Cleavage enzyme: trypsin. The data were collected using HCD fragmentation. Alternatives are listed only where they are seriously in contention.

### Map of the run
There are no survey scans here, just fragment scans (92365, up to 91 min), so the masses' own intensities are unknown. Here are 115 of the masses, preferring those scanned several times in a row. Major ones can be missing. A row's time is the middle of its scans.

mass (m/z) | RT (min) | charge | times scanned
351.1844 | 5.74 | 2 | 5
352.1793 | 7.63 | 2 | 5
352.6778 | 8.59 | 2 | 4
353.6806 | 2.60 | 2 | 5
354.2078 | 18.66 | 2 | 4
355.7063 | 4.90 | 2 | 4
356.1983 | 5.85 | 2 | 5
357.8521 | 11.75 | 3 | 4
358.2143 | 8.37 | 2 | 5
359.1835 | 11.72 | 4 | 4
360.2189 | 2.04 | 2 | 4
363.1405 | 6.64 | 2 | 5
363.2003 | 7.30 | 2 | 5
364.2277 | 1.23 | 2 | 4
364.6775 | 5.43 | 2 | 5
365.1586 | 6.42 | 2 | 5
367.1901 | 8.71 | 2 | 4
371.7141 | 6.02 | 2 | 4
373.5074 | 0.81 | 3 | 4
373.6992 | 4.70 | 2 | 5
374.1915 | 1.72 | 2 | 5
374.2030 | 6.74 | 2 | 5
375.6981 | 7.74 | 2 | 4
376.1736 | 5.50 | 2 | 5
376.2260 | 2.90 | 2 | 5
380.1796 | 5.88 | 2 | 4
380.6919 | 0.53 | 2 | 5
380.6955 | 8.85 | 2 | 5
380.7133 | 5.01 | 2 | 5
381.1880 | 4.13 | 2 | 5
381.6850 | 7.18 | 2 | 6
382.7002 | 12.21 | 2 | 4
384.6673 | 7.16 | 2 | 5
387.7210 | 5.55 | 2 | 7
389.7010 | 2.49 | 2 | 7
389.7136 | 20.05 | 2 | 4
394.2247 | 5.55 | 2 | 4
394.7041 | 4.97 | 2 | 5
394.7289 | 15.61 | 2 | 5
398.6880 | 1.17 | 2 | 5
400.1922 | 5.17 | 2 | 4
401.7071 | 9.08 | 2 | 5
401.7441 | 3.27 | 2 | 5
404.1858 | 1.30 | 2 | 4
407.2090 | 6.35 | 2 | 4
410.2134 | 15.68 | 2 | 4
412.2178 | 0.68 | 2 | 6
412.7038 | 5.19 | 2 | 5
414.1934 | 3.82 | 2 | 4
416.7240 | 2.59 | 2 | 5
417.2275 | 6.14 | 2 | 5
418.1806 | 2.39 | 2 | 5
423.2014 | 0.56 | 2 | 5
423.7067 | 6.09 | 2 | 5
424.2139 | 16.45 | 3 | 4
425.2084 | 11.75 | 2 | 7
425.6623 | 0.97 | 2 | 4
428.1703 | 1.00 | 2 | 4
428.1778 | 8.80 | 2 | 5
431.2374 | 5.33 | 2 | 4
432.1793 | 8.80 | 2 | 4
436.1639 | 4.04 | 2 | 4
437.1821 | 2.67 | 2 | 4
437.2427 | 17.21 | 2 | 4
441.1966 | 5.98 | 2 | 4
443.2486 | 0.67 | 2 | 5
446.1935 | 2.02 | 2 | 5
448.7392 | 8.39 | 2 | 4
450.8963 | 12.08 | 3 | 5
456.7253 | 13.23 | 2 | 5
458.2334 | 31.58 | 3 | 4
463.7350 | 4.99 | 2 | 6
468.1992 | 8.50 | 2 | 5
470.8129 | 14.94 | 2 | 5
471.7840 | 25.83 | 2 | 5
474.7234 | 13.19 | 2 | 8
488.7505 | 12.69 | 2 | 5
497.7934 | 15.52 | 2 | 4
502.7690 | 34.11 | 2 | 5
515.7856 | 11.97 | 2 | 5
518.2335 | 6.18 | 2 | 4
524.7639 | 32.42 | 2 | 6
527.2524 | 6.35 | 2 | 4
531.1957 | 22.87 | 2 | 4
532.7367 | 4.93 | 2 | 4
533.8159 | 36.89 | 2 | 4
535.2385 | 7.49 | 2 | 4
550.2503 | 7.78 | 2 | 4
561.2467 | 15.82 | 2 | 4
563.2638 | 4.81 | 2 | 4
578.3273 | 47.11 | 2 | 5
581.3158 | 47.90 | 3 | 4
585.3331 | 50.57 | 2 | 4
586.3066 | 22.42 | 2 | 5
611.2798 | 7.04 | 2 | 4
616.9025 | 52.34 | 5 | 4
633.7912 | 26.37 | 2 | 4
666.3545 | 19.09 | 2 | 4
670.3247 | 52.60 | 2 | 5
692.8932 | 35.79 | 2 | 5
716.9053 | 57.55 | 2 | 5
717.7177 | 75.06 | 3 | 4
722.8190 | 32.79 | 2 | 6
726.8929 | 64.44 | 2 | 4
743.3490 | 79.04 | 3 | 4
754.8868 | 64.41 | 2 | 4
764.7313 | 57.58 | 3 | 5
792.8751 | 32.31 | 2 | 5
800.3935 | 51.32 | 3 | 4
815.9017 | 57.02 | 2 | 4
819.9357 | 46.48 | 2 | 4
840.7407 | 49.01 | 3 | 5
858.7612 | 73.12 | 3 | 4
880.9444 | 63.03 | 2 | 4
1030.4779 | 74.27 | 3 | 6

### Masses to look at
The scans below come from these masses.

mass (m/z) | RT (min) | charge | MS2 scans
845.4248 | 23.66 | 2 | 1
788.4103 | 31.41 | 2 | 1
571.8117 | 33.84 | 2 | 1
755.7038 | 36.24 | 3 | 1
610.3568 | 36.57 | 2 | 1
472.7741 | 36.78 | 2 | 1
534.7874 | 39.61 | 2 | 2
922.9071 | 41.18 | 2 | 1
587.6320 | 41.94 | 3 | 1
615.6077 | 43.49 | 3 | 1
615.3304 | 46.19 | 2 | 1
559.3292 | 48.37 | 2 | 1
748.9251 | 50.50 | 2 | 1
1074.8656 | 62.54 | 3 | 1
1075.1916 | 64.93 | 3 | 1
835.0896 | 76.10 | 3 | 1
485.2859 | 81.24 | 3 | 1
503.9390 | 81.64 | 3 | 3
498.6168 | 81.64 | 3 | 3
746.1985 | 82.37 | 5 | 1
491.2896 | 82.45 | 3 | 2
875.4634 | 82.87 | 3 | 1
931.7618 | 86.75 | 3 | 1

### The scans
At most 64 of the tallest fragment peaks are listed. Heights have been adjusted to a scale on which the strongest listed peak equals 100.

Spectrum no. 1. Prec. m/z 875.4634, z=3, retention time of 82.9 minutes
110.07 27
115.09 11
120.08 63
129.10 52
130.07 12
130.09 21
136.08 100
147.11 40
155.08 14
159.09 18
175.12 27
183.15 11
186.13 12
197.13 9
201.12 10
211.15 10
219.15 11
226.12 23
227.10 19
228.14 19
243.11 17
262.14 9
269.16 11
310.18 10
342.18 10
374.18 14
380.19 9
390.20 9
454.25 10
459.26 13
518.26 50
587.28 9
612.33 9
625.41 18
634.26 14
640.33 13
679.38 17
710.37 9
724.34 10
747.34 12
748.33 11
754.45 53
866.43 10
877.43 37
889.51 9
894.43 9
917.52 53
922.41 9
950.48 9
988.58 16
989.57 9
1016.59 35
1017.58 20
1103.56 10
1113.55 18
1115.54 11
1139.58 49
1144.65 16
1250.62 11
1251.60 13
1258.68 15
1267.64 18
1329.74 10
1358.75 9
Fragment assignments: 136.08 immonium Y | 120.08 immonium F | 754.45 b6 | 917.52 b7 | 129.10 y1-H2O | 1139.58 y9 | 147.11 y1 | 1016.59 b8 | 226.12 internal QP | 130.09 y1-NH3 | 227.10 internal PE | 228.14 internal VQ | 1267.64 y10 | 625.41 b5 | 243.11 internal QN | 679.38 b11^2 | 1144.65 b9 | 988.58 a8 | 1258.68 b10 | 634.26 internal PEFME | 374.18 internal PEF | 459.26 b7^2 | 747.34 internal PEFMEL | 1250.62 y10-NH3 | 342.18 internal VQN | 889.51 a7 | 390.20 internal ELF | 197.13 y3^2
Top hit: REILLEYVQNVQPEFMELFVK (firm)

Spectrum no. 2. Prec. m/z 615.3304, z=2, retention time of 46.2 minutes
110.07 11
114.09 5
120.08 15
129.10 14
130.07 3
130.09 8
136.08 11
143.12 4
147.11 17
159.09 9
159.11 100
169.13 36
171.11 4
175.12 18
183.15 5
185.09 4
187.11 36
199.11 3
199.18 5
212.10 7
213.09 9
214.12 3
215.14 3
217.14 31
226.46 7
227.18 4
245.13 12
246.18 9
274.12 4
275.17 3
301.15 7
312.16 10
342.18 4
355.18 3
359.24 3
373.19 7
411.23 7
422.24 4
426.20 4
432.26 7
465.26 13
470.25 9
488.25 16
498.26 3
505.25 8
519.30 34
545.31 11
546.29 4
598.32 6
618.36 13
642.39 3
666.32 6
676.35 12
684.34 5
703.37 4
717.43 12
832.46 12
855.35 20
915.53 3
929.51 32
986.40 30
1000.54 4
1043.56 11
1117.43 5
Fragment assignments: 159.11 a2 | 187.11 b2 | 519.30 y4 | 929.51 y8 | 147.11 y1 | 129.10 y1-H2O | 465.26 y8^2 | 618.36 y5 | 832.46 y7 | 717.43 y6 | 1043.56 y9 | 312.16 internal PDV | 159.09 immonium W | 213.09 internal PD | 246.18 y2 | 130.09 y1-NH3 | 212.10 internal NP | 373.19 internal VSW | 411.23 internal PDVV | 432.26 y3 | 301.15 b3 | 684.34 internal PDVVSW | 426.20 internal VNPD | 274.12 internal SW | 185.09 internal PD-CO | 498.26 internal PDVVS | 355.18 internal VSW-H2O | 214.12 internal VN
Top hit: SVNPDVVSWVK (firm)

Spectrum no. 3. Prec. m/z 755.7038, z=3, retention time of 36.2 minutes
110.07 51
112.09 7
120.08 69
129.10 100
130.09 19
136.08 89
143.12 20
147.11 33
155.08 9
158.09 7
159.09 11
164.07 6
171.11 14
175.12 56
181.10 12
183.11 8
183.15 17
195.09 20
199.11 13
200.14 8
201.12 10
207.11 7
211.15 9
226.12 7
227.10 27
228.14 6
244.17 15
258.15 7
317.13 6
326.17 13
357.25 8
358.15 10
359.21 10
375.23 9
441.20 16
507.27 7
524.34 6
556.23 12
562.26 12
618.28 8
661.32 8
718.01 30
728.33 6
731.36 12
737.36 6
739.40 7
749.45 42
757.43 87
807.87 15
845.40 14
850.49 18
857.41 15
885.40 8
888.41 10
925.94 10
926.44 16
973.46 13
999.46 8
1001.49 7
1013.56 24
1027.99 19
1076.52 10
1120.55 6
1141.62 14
Fragment assignments: -
Top hit: unassigned

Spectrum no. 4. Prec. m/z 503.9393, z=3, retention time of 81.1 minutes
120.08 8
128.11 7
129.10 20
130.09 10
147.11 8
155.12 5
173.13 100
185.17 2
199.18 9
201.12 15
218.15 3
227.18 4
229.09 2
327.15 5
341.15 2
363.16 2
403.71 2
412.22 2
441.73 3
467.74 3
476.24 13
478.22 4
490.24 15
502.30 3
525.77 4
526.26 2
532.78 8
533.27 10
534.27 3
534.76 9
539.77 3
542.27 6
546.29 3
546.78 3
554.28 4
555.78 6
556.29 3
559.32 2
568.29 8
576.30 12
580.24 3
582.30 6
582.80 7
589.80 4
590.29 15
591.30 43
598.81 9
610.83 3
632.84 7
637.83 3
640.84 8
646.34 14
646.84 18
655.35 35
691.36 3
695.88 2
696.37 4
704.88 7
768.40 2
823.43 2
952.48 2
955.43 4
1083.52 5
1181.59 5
Fragment assignments: -
Top hit: no confident match

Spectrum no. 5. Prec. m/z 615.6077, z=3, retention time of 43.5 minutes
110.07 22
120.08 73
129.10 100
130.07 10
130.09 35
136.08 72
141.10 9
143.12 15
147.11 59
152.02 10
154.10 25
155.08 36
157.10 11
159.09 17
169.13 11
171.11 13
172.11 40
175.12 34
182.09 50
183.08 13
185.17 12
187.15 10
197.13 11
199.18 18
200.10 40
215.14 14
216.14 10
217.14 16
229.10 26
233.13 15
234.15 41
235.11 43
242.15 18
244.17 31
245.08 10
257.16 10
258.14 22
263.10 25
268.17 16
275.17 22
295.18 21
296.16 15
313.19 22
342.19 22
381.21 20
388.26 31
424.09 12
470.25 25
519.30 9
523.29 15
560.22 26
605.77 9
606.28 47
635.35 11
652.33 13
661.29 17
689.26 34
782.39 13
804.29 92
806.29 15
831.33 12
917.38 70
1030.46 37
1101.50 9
Fragment assignments: 129.10 y1-H2O | 120.08 immonium F | 147.11 y1 | 235.11 a2 | 130.09 y1-NH3 | 263.10 b2 | 661.29 y14-NH3^2 | 605.77 y13^2
Top hit: DFMIQGGDFDKGN(+0.98)GTGGK (speculative)

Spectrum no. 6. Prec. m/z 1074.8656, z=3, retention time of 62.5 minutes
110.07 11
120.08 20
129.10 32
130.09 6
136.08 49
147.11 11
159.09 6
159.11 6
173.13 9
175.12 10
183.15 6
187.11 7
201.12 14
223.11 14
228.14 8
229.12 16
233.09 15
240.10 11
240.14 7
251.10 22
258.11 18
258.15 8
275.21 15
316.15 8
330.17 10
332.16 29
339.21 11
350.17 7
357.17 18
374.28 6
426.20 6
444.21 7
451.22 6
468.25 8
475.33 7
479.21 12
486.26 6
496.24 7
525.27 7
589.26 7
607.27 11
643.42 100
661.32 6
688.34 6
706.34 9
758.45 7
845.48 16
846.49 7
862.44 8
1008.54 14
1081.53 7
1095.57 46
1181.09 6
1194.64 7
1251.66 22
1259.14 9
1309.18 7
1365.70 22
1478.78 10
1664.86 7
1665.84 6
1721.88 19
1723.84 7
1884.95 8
Fragment assignments: 643.42 y6 | 136.08 immonium Y | 1095.57 y10 | 129.10 y1-H2O | 332.16 b3-H2O | 1365.70 y13 | 1251.66 y12 | 251.10 b2 | 120.08 immonium F | 1721.88 y17 | 258.11 internal EQ | 845.48 y8 | 229.12 internal VE | 275.21 y2 | 233.09 b2-H2O | 223.11 a2 | 201.12 internal VT | 1008.54 y9 | 479.21 b4 | 240.10 internal EQ-H2O | 147.11 y1 | 607.27 b5 | 330.17 internal TVE | 1478.78 y14 | 1259.14 y24^2 | 706.34 b6 | 173.13 internal VT-CO | 228.14 internal QV | 1884.95 y18 | 862.44 b8 | 316.15 internal SVE | 258.15 internal GVT | 444.21 internal SVEQ | 187.11 internal SV | 758.45 y7 | 475.33 y4 | 1194.64 y11 | 240.14 internal GVT-H2O | 589.26 b5-H2O | 350.17 b3 | 1664.86 y16 | 130.09 y1-NH3 | 1181.09 y22^2 | 374.28 y3 | 688.34 b6-H2O | 451.22 a4 | 159.11 internal SV-CO
Top hit: YSVEQVGVTVEFYGGELNGVSYSDPATVKK (firm)

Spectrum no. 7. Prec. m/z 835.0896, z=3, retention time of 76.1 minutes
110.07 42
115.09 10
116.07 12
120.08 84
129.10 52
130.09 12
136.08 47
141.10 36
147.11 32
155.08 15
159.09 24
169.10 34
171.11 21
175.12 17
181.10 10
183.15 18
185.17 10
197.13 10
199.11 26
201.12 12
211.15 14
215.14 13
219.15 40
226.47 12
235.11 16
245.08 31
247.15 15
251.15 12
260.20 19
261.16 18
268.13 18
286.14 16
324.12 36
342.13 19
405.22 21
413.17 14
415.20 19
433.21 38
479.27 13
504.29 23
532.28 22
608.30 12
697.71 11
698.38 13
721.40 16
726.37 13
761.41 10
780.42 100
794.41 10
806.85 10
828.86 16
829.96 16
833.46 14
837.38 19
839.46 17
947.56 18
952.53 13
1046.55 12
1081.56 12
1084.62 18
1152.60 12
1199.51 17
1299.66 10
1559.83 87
Fragment assignments: 780.42 y15^2 | 1559.83 y15 | 120.08 immonium F | 129.10 y1-H2O | 136.08 immonium Y | 110.07 immonium H | 219.15 internal FV-CO | 433.21 internal PTSF | 324.12 b3-H2O | 141.10 internal PA-CO | 169.10 internal PA | 147.11 y1 | 245.08 b2 | 199.11 internal PT | 532.28 internal PTSFV | 171.11 internal PT-CO | 342.13 b3 | 947.56 y9 | 261.16 y3 | 268.13 internal PTS-H2O | 1084.62 y10 | 235.11 internal SF | 286.14 internal PTS | 721.40 y7 | 829.96 y16^2 | 155.08 internal PG | 247.15 internal FV | 413.17 b4 | 479.27 y5 | 130.09 y1-NH3 | 251.15 internal HL | 1081.56 y21^2 | 608.30 y6 | 181.10 internal PT-H2O | 197.13 internal VP
Top hit: EDPAPTSFVPGASYHLLIEAFGGK (firm)

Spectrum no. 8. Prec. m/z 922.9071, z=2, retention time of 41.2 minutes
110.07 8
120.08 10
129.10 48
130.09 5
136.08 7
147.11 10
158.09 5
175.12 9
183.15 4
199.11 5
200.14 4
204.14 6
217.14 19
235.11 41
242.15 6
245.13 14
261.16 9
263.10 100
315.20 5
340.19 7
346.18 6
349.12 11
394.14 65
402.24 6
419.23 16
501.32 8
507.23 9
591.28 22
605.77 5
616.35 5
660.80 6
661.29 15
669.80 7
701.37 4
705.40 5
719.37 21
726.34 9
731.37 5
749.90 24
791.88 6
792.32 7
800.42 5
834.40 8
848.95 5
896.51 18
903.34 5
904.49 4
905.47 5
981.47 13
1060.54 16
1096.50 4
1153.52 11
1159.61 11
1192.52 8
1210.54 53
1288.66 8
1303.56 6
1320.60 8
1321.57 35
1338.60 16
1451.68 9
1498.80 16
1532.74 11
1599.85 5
Fragment assignments: 263.10 b2 | 394.14 b3 | 1210.54 y13 | 129.10 y1-H2O | 235.11 a2 | 1321.57 y14-NH3 | 591.28 y7 | 719.37 y8 | 217.14 internal MI-CO | 419.23 y5 | 1338.60 y14 | 661.29 y14-NH3^2 | 245.13 internal MI | 981.47 y10 | 1153.52 y12 | 147.11 y1 | 120.08 immonium F | 261.16 y3 | 1451.68 y15 | 507.23 b4 | 726.34 y15^2 | 834.40 y9 | 1320.60 y14-H2O | 1192.52 y13-H2O | 669.80 y14^2 | 660.80 y14-H2O^2 | 242.15 internal IQ | 204.14 y2 | 605.77 y13^2 | 130.09 y1-NH3 | 1096.50 y11
Top hit: DFMIQGGDFDKGN(+0.98)GTGGK (firm)

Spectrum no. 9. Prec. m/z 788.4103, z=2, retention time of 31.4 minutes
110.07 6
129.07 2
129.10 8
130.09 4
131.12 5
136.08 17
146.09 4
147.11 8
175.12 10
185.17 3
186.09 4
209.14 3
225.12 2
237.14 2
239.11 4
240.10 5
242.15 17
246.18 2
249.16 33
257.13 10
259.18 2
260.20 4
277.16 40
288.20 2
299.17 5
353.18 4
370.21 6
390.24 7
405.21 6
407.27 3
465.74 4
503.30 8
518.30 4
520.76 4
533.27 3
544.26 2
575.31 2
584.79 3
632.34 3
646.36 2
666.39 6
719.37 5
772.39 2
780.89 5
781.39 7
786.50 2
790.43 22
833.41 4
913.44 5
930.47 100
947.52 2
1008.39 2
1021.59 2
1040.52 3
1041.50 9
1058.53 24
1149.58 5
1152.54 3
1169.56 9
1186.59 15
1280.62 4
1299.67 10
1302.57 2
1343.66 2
Fragment assignments: 930.47 y8 | 277.16 b2 | 249.16 a2 | 1058.53 y9 | 136.08 immonium Y | 242.15 internal LQ | 1186.59 y10 | 175.12 y1 | 257.13 internal QQ | 1299.67 y11 | 1041.50 y9-NH3 | 1169.56 y10-NH3 | 503.30 y4 | 390.24 b3 | 370.21 internal LQQ | 405.21 internal YLQ | 913.44 y8-NH3 | 719.37 y6 | 520.76 y9-H2O^2 | 833.41 y7 | 518.30 b4 | 465.74 y8^2 | 1040.52 y9-H2O | 584.79 y10-H2O^2 | 632.34 y5 | 533.27 internal YLQQ | 288.20 y2 | 646.36 b5
Top hit: IYLQQPNSESQLR (firm)

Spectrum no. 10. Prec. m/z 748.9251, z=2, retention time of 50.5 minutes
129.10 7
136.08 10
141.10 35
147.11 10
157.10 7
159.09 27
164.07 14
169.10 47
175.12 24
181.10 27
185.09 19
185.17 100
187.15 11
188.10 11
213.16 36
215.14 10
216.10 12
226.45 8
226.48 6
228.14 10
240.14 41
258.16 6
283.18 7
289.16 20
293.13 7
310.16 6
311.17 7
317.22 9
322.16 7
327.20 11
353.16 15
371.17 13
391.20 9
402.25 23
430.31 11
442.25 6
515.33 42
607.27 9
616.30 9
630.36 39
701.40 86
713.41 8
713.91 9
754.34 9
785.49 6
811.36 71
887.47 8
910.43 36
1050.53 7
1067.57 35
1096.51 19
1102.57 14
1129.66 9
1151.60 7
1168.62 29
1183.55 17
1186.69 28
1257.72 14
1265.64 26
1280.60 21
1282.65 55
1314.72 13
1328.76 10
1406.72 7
Fragment assignments: 169.10 b2 | 240.14 b3 | 141.10 a2 | 1186.69 y12 | 1257.72 y13 | 430.31 y4 | 147.11 y1 | 1328.76 y14 | 317.22 y3 | 713.91 y15^2 isotope | 1129.66 y11 | 713.41 y15^2 | 311.17 b4 | 1050.53 b12-NH3 | 129.10 y1-H2O | 283.18 a4 | 785.49 y7
Top hit: APAAGGSSINQILGIK (firm)

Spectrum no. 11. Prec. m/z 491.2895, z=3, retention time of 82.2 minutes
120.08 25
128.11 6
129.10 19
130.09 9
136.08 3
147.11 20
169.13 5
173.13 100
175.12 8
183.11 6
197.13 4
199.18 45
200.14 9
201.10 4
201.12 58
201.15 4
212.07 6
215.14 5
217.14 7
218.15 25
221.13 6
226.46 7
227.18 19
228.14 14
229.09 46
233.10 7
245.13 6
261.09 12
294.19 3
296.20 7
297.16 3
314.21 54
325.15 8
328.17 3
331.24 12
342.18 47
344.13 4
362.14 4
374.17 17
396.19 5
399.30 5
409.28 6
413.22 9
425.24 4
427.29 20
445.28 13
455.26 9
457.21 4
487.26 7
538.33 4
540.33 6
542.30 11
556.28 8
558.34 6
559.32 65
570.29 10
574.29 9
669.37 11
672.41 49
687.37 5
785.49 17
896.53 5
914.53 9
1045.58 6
Fragment assignments: 173.13 a2 | 559.32 y5 | 201.12 b2 | 314.21 b3 | 672.41 y6 | 342.18 internal INN | 229.09 internal NN | 199.18 internal LI-CO | 218.15 y2 | 147.11 y1 | 427.29 b4 | 129.10 y1-H2O | 227.18 internal LI | 785.49 y7 | 374.17 internal IME | 228.14 internal IN | 445.28 y4 | 331.24 y3 | 261.09 internal ME | 669.37 b6-H2O | 542.30 y5-NH3 | 130.09 y1-NH3 | 914.53 y8 | 413.22 internal NNIA | 200.14 y2-H2O | 217.14 internal IM-CO | 487.26 internal LIME | 233.10 internal ME-CO | 296.20 b3-H2O | 540.33 b5-H2O | 1045.58 y9 | 183.11 b2-H2O | 245.13 internal IM | 409.28 b4-H2O | 558.34 b5 | 399.30 a4 | 687.37 b6 | 896.53 y8-H2O | 201.10 internal NN-CO
Top hit: TVLIMELINNIAK (firm)

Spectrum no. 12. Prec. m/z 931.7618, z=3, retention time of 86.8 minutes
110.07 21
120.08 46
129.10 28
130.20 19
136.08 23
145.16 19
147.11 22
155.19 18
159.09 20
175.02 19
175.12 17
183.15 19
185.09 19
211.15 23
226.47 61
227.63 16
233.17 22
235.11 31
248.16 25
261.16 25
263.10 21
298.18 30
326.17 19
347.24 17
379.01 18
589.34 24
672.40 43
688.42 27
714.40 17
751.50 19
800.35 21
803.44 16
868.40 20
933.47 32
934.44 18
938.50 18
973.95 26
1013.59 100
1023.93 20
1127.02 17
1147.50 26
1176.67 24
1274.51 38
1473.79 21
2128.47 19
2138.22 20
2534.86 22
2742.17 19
Fragment assignments: -
Top hit: unidentified

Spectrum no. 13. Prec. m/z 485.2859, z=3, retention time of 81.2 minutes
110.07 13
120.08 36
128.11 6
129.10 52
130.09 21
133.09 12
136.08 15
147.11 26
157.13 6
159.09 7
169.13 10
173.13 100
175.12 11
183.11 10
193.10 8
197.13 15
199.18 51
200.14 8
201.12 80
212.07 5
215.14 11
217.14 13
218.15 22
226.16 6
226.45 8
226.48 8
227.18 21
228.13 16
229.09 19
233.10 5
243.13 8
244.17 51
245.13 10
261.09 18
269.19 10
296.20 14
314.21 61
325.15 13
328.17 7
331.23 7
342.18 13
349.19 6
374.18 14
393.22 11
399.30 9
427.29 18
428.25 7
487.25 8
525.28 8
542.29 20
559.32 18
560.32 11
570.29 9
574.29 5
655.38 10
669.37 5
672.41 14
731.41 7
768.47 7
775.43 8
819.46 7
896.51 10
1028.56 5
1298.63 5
Compared with scan 11, the neutral mass is about 18.01 Da lighter. Shared peaks include that scan's b2, b3, b4, y1, y2, y3, y5 and y6. Moved by the same mass: scan 11's b6 to 669.37.
Fragment assignments: 173.13 a2 | 201.12 b2 | 314.21 b3 | 129.10 y1-H2O | 199.18 internal LI-CO | 147.11 y1 | 218.15 y2 | 130.09 y1-NH3 | 227.18 internal LI | 542.29 y5-NH3 | 229.09 internal NN | 559.32 y5 | 427.29 b4 | 228.13 internal IN | 672.41 y6 | 296.20 b3-H2O | 217.14 internal IM-CO | 342.18 internal INN | 655.38 y6-NH3 | 183.11 b2-H2O | 245.13 internal IM | 399.30 a4 | 200.14 y2-H2O | 331.23 y3 | 768.47 y7-NH3 | 428.25 y4-NH3 | 669.37 b6
Top hit: TVLIME(-18.01)LINNIAK (good)

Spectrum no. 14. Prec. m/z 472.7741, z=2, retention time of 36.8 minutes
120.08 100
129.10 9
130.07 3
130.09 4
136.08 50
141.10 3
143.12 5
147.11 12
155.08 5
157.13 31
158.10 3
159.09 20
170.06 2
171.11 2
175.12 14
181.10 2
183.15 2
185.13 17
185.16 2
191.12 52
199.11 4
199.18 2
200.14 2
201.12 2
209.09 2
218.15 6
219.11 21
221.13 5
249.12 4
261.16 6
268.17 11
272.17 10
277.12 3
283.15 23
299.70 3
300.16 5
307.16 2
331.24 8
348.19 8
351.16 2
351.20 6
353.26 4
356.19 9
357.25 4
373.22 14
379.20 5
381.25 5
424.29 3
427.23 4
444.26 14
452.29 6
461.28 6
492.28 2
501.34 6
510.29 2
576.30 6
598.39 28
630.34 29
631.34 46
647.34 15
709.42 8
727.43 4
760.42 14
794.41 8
Fragment assignments: 157.13 a2 | 185.13 b2 | 647.34 y7 | 760.42 y8 | 147.11 y1 | 129.10 y1-H2O | 348.19 y4 | 261.16 y3 | 576.30 y6 | 461.28 y5 | 130.09 y1-NH3
Top hit: ALLADLSGGK (firm)

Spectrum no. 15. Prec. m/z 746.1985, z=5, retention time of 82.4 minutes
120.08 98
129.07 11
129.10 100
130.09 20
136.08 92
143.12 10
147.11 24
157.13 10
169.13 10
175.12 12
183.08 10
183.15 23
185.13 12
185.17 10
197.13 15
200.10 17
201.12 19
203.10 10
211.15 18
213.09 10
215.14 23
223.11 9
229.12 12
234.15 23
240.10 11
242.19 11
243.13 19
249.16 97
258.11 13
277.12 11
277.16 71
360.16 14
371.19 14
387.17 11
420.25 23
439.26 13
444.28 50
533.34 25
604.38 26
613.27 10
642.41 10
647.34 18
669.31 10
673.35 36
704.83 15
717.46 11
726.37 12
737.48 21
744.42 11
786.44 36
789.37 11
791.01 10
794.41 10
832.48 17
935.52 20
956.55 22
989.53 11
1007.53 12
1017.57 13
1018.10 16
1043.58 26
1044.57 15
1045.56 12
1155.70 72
Fragment assignments: 129.10 y1-H2O | 120.08 immonium F | 249.16 a2 | 136.08 immonium Y | 1155.70 y11 | 277.16 b2 | 604.38 y6 | 533.34 y5 | 147.11 y1 | 234.15 y2 | 183.15 internal PL-CO | 420.25 y4 | 215.14 internal IE-CO | 130.09 y1-NH3 | 935.52 y26^3 | 243.13 internal IE | 201.12 internal LS | 647.34 b5 | 211.15 internal PL | 832.48 y8 | 200.10 internal AQ | 439.26 internal PLID | 229.12 internal ID | 185.13 internal IA | 277.12 internal FE | 717.46 y7 | 213.09 internal PD | 791.01 y15^2 | 642.41 y12^2 | 157.13 internal IA-CO | 794.41 b6
Top hit: IYIEQFEPDVSKHDMDAQIALKPLIDLALSVSK (good)

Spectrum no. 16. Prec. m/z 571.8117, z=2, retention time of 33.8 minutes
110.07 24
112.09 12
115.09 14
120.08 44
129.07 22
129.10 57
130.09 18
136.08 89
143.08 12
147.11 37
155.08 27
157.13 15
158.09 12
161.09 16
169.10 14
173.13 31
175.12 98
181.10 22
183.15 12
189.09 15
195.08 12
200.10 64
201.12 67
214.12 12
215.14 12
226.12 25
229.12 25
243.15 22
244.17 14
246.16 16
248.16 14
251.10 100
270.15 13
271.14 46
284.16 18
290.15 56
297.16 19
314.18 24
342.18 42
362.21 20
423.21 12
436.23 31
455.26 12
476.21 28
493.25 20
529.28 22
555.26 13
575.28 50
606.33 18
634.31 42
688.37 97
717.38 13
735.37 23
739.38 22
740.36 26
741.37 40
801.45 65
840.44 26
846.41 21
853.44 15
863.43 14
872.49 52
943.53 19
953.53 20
Fragment assignments: 175.12 y1 | 688.37 y6 | 801.45 y7 | 200.10 b3 | 290.15 y2 | 872.49 y8 | 575.28 y5 | 271.14 b4 | 342.18 b5 | 476.21 y4 | 314.18 a5 | 243.15 a4 | 129.07 b2 | 943.53 y9 | 112.09 immonium R-NH3 | 214.12 internal AAA | 455.26 b6 | 158.09 y1-NH3
Top hit: AGAAAILVADDR (firm)
Likely co-fragmented peptide: DYQELMNTK (2+, m/z 571.26): 147.11 y1 | 248.16 y2 | 362.21 y3 | 493.25 y4 | 606.33 y5 | 735.37 y6 | 863.43 y7

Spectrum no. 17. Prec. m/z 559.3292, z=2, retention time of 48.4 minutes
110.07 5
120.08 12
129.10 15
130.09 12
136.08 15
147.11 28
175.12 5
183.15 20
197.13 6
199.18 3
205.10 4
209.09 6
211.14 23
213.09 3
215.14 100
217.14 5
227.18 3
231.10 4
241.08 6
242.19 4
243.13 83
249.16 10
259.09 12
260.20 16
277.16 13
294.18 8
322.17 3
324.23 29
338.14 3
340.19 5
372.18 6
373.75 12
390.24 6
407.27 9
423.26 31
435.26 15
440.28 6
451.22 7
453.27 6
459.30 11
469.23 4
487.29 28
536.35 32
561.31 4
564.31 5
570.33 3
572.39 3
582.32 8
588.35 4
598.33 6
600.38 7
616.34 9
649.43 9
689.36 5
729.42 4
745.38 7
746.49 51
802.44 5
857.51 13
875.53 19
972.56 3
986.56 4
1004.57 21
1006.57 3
Fragment assignments: 215.14 a2 | 243.13 b2 | 746.49 y6 | 536.35 y4 | 423.26 y3 | 324.23 internal PIL | 487.29 internal PILY | 147.11 y1 | 211.14 internal PI | 1004.57 y8 | 183.15 internal PI-CO | 875.53 y7 | 260.20 y2 | 136.08 immonium Y | 129.10 y1-H2O | 277.16 internal LY | 857.51 y7-H2O | 130.09 y1-NH3 | 259.09 internal EE | 373.75 y6^2 | 249.16 internal LY-CO | 649.43 y5 | 582.32 b5 | 451.22 b4-H2O | 600.38 internal PILYI | 453.27 internal EPIL | 372.18 b3 | 390.24 internal ILY | 241.08 internal EE-H2O | 564.31 b5-H2O | 340.19 internal EPI | 986.56 y8-H2O | 231.10 internal EE-CO | 242.19 y2-H2O | 469.23 b4 | 227.18 internal IL | 199.18 internal IL-CO
Top hit: IEEPILYIK (firm)

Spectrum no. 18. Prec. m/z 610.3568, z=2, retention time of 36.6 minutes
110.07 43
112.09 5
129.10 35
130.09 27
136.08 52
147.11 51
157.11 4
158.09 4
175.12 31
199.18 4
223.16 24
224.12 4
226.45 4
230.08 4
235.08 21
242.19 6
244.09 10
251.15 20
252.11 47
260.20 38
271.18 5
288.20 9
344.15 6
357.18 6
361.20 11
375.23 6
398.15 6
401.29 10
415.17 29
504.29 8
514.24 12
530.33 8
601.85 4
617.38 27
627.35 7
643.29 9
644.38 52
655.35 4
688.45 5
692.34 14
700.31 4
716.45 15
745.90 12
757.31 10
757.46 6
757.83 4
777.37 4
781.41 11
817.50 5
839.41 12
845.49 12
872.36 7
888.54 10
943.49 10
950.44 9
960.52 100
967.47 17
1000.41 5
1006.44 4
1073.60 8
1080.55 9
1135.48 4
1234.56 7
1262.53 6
Fragment assignments: 960.52 b8 | 136.08 immonium Y | 147.11 y1 | 260.20 y2 | 129.10 y1-H2O | 617.38 b5 | 130.09 y1-NH3 | 716.45 b6 | 845.49 b7 | 943.49 b8-NH3 | 1073.60 b9 | 504.29 b4 | 242.19 y2-H2O | 375.23 y3 | 344.15 internal VED | 688.45 a6 | 112.09 immonium R-NH3 | 601.85 parent-NH3^2
Top hit: RYALLVEDLK (firm)
Likely co-fragmented peptide: HLQFPSFADR (2+, m/z 609.31): 175.12 y1 | 251.15 b2 | 692.34 y6 | 839.41 y7 | 967.47 y8 | 1080.55 y9

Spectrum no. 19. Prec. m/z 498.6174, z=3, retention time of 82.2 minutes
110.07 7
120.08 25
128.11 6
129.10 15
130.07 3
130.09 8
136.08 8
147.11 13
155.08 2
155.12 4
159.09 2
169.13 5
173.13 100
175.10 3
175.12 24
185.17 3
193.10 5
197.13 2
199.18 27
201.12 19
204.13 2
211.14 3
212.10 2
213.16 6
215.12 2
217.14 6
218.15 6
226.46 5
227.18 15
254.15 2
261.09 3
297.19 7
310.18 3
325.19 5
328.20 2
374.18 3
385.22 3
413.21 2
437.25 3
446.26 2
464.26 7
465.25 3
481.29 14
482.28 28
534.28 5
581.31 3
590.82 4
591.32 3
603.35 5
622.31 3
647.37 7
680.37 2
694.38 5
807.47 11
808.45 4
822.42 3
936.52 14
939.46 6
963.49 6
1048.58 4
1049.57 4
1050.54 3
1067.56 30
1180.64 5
Fragment assignments: -
Top hit: no reliable match

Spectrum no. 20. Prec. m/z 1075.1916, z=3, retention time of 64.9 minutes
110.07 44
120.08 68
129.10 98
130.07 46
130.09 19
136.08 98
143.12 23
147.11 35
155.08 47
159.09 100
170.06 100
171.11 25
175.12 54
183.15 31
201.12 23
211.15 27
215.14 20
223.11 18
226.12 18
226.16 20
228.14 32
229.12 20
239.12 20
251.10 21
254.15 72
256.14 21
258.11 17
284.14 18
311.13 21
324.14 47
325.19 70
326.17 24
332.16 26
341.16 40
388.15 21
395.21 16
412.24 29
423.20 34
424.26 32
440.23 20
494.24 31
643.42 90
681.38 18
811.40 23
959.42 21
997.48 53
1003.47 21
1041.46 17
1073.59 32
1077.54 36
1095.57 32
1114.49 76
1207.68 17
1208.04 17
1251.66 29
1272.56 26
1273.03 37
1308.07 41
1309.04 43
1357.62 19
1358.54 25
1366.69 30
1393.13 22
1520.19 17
Against scan 6, this peptide measures about 0.98 Da heavier. Recurring here: that scan's b2, y1, y6, y10 and y12. Moved by the same mass: that scan's y13 to 1366.69.
Fragment assignments: 136.08 immonium Y | 129.10 y1-H2O | 643.42 y6 | 120.08 immonium F | 147.11 y1 | 1095.57 y10 | 1366.69 y13 | 1251.66 y12 | 332.16 b3-H2O | 251.10 b2 | 130.09 y1-NH3 | 223.11 a2
Top hit: YSVEQVGVTVEFYGGELN(+0.98)GVSYSDPATVKK (tentative)

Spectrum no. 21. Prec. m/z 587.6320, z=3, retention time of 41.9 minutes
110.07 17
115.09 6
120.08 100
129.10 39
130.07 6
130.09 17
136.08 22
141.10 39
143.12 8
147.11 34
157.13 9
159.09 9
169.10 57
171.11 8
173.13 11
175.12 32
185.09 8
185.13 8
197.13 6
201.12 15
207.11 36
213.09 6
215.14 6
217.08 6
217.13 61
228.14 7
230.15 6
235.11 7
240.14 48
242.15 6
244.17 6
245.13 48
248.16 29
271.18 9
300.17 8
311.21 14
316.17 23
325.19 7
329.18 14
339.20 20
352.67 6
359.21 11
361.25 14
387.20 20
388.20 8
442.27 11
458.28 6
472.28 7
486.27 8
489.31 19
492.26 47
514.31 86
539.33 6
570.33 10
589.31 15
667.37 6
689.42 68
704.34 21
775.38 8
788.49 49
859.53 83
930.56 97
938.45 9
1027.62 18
Fragment assignments: 492.26 y4 | 175.12 y1 | 136.08 immonium Y | 704.34 y6 | 157.13 a2 | 775.38 y7 | 185.13 b2 | 325.19 b4-H2O | 352.67 y6^2
Top hit: LAASAASVSEVAPDPYGR (good)
Likely co-fragmented peptide: FPAAVTVQITK (2+, m/z 587.85): 147.11 y1 | 245.13 b2 | 248.16 y2 | 316.17 b3 | 361.25 y3 | 387.20 b4 | 486.27 b5 | 489.31 y4 | 689.42 y6 | 788.49 y7 | 859.53 y8 | 930.56 y9 | 1027.62 y10

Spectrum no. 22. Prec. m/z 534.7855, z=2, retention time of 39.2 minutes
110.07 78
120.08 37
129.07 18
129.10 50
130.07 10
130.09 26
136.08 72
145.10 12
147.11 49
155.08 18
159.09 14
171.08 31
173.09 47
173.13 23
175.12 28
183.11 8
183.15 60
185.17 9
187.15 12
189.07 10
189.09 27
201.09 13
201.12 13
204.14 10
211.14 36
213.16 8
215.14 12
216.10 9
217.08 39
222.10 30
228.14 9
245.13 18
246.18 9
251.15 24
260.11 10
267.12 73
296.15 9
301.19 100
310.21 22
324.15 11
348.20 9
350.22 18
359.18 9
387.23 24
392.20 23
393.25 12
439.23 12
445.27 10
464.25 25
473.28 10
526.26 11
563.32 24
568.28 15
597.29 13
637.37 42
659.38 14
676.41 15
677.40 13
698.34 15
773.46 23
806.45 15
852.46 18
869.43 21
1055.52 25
Fragment assignments: 301.19 y3 | 267.12 a2 | 136.08 immonium Y | 129.10 y1-H2O | 147.11 y1 | 130.09 y1-NH3 | 464.25 y4 | 387.23 y7^2 | 563.32 y5 | 773.46 y7 | 310.21 internal PIV | 676.41 y6 | 659.38 y6-NH3 | 204.14 y2 | 473.28 internal YPIV
Top hit: MYPIVYPGK as its M+1 isotope (firm)

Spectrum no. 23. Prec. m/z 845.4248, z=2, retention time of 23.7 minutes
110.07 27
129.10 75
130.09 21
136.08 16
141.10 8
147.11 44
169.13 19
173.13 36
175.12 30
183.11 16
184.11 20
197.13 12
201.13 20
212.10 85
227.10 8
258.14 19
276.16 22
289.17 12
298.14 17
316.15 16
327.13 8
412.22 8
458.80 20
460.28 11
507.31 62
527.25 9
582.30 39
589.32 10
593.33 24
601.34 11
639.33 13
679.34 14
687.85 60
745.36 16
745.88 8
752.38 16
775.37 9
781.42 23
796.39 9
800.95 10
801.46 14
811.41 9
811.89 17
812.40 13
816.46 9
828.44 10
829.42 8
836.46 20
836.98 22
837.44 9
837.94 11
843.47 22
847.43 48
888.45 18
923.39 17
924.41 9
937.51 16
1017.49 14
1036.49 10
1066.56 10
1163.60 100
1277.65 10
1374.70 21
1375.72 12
Fragment assignments: 1163.60 y10 | 212.10 internal PN | 129.10 y1-H2O | 687.85 y12^2 | 147.11 y1 | 582.30 y10^2 | 173.13 a2 | 276.16 y2 | 130.09 y1-NH3 | 1374.70 y12 | 201.13 b2 | 184.11 internal PN-CO | 258.14 y2-H2O | 298.14 b3-H2O | 316.15 b3 | 752.38 y6 | 136.08 immonium Y | 183.11 b2-H2O | 745.36 y13^2 | 937.51 y8 | 679.34 y12-NH3^2 | 639.33 y11^2 | 460.28 y4 | 1277.65 y11 | 589.32 y5 | 1066.56 y9 | 527.25 b5 | 412.22 internal PEGK | 327.13 internal DPN | 227.10 internal PE
Top hit: VTDPNPEGKYEALEK (good)

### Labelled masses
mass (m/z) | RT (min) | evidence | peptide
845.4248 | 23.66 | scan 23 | VTDPNPEGKYEALEK
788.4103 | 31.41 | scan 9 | IYLQQPNSESQLR
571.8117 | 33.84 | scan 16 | AGAAAILVADDR
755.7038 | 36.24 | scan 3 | not assigned
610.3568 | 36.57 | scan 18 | RYALLVEDLK
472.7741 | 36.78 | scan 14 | ALLADLSGGK
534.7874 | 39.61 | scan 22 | MYPIVYPGK as its M+1 isotope
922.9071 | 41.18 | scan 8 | DFMIQGGDFDKGN(+0.98)GTGGK
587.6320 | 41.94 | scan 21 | LAASAASVSEVAPDPYGR
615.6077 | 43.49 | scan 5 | DFMIQGGDFDKGN(+0.98)GTGGK (only a guess)
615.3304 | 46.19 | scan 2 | SVNPDVVSWVK
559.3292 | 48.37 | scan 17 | IEEPILYIK
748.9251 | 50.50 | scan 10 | APAAGGSSINQILGIK
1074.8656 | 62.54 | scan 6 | YSVEQVGVTVEFYGGELNGVSYSDPATVKK
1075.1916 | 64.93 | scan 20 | YSVEQVGVTVEFYGGELN(+0.98)GVSYSDPATVKK (uncertain)
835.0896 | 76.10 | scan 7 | EDPAPTSFVPGASYHLLIEAFGGK
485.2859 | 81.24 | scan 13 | TVLIME(-18.01)LINNIAK
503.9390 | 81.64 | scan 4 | not assigned
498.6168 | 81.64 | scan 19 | not assigned
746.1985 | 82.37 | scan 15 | IYIEQFEPDVSKHDMDAQIALKPLIDLALSVSK
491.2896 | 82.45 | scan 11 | TVLIMELINNIAK
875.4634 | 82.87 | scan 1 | REILLEYVQNVQPEFMELFVK
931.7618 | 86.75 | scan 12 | not assigned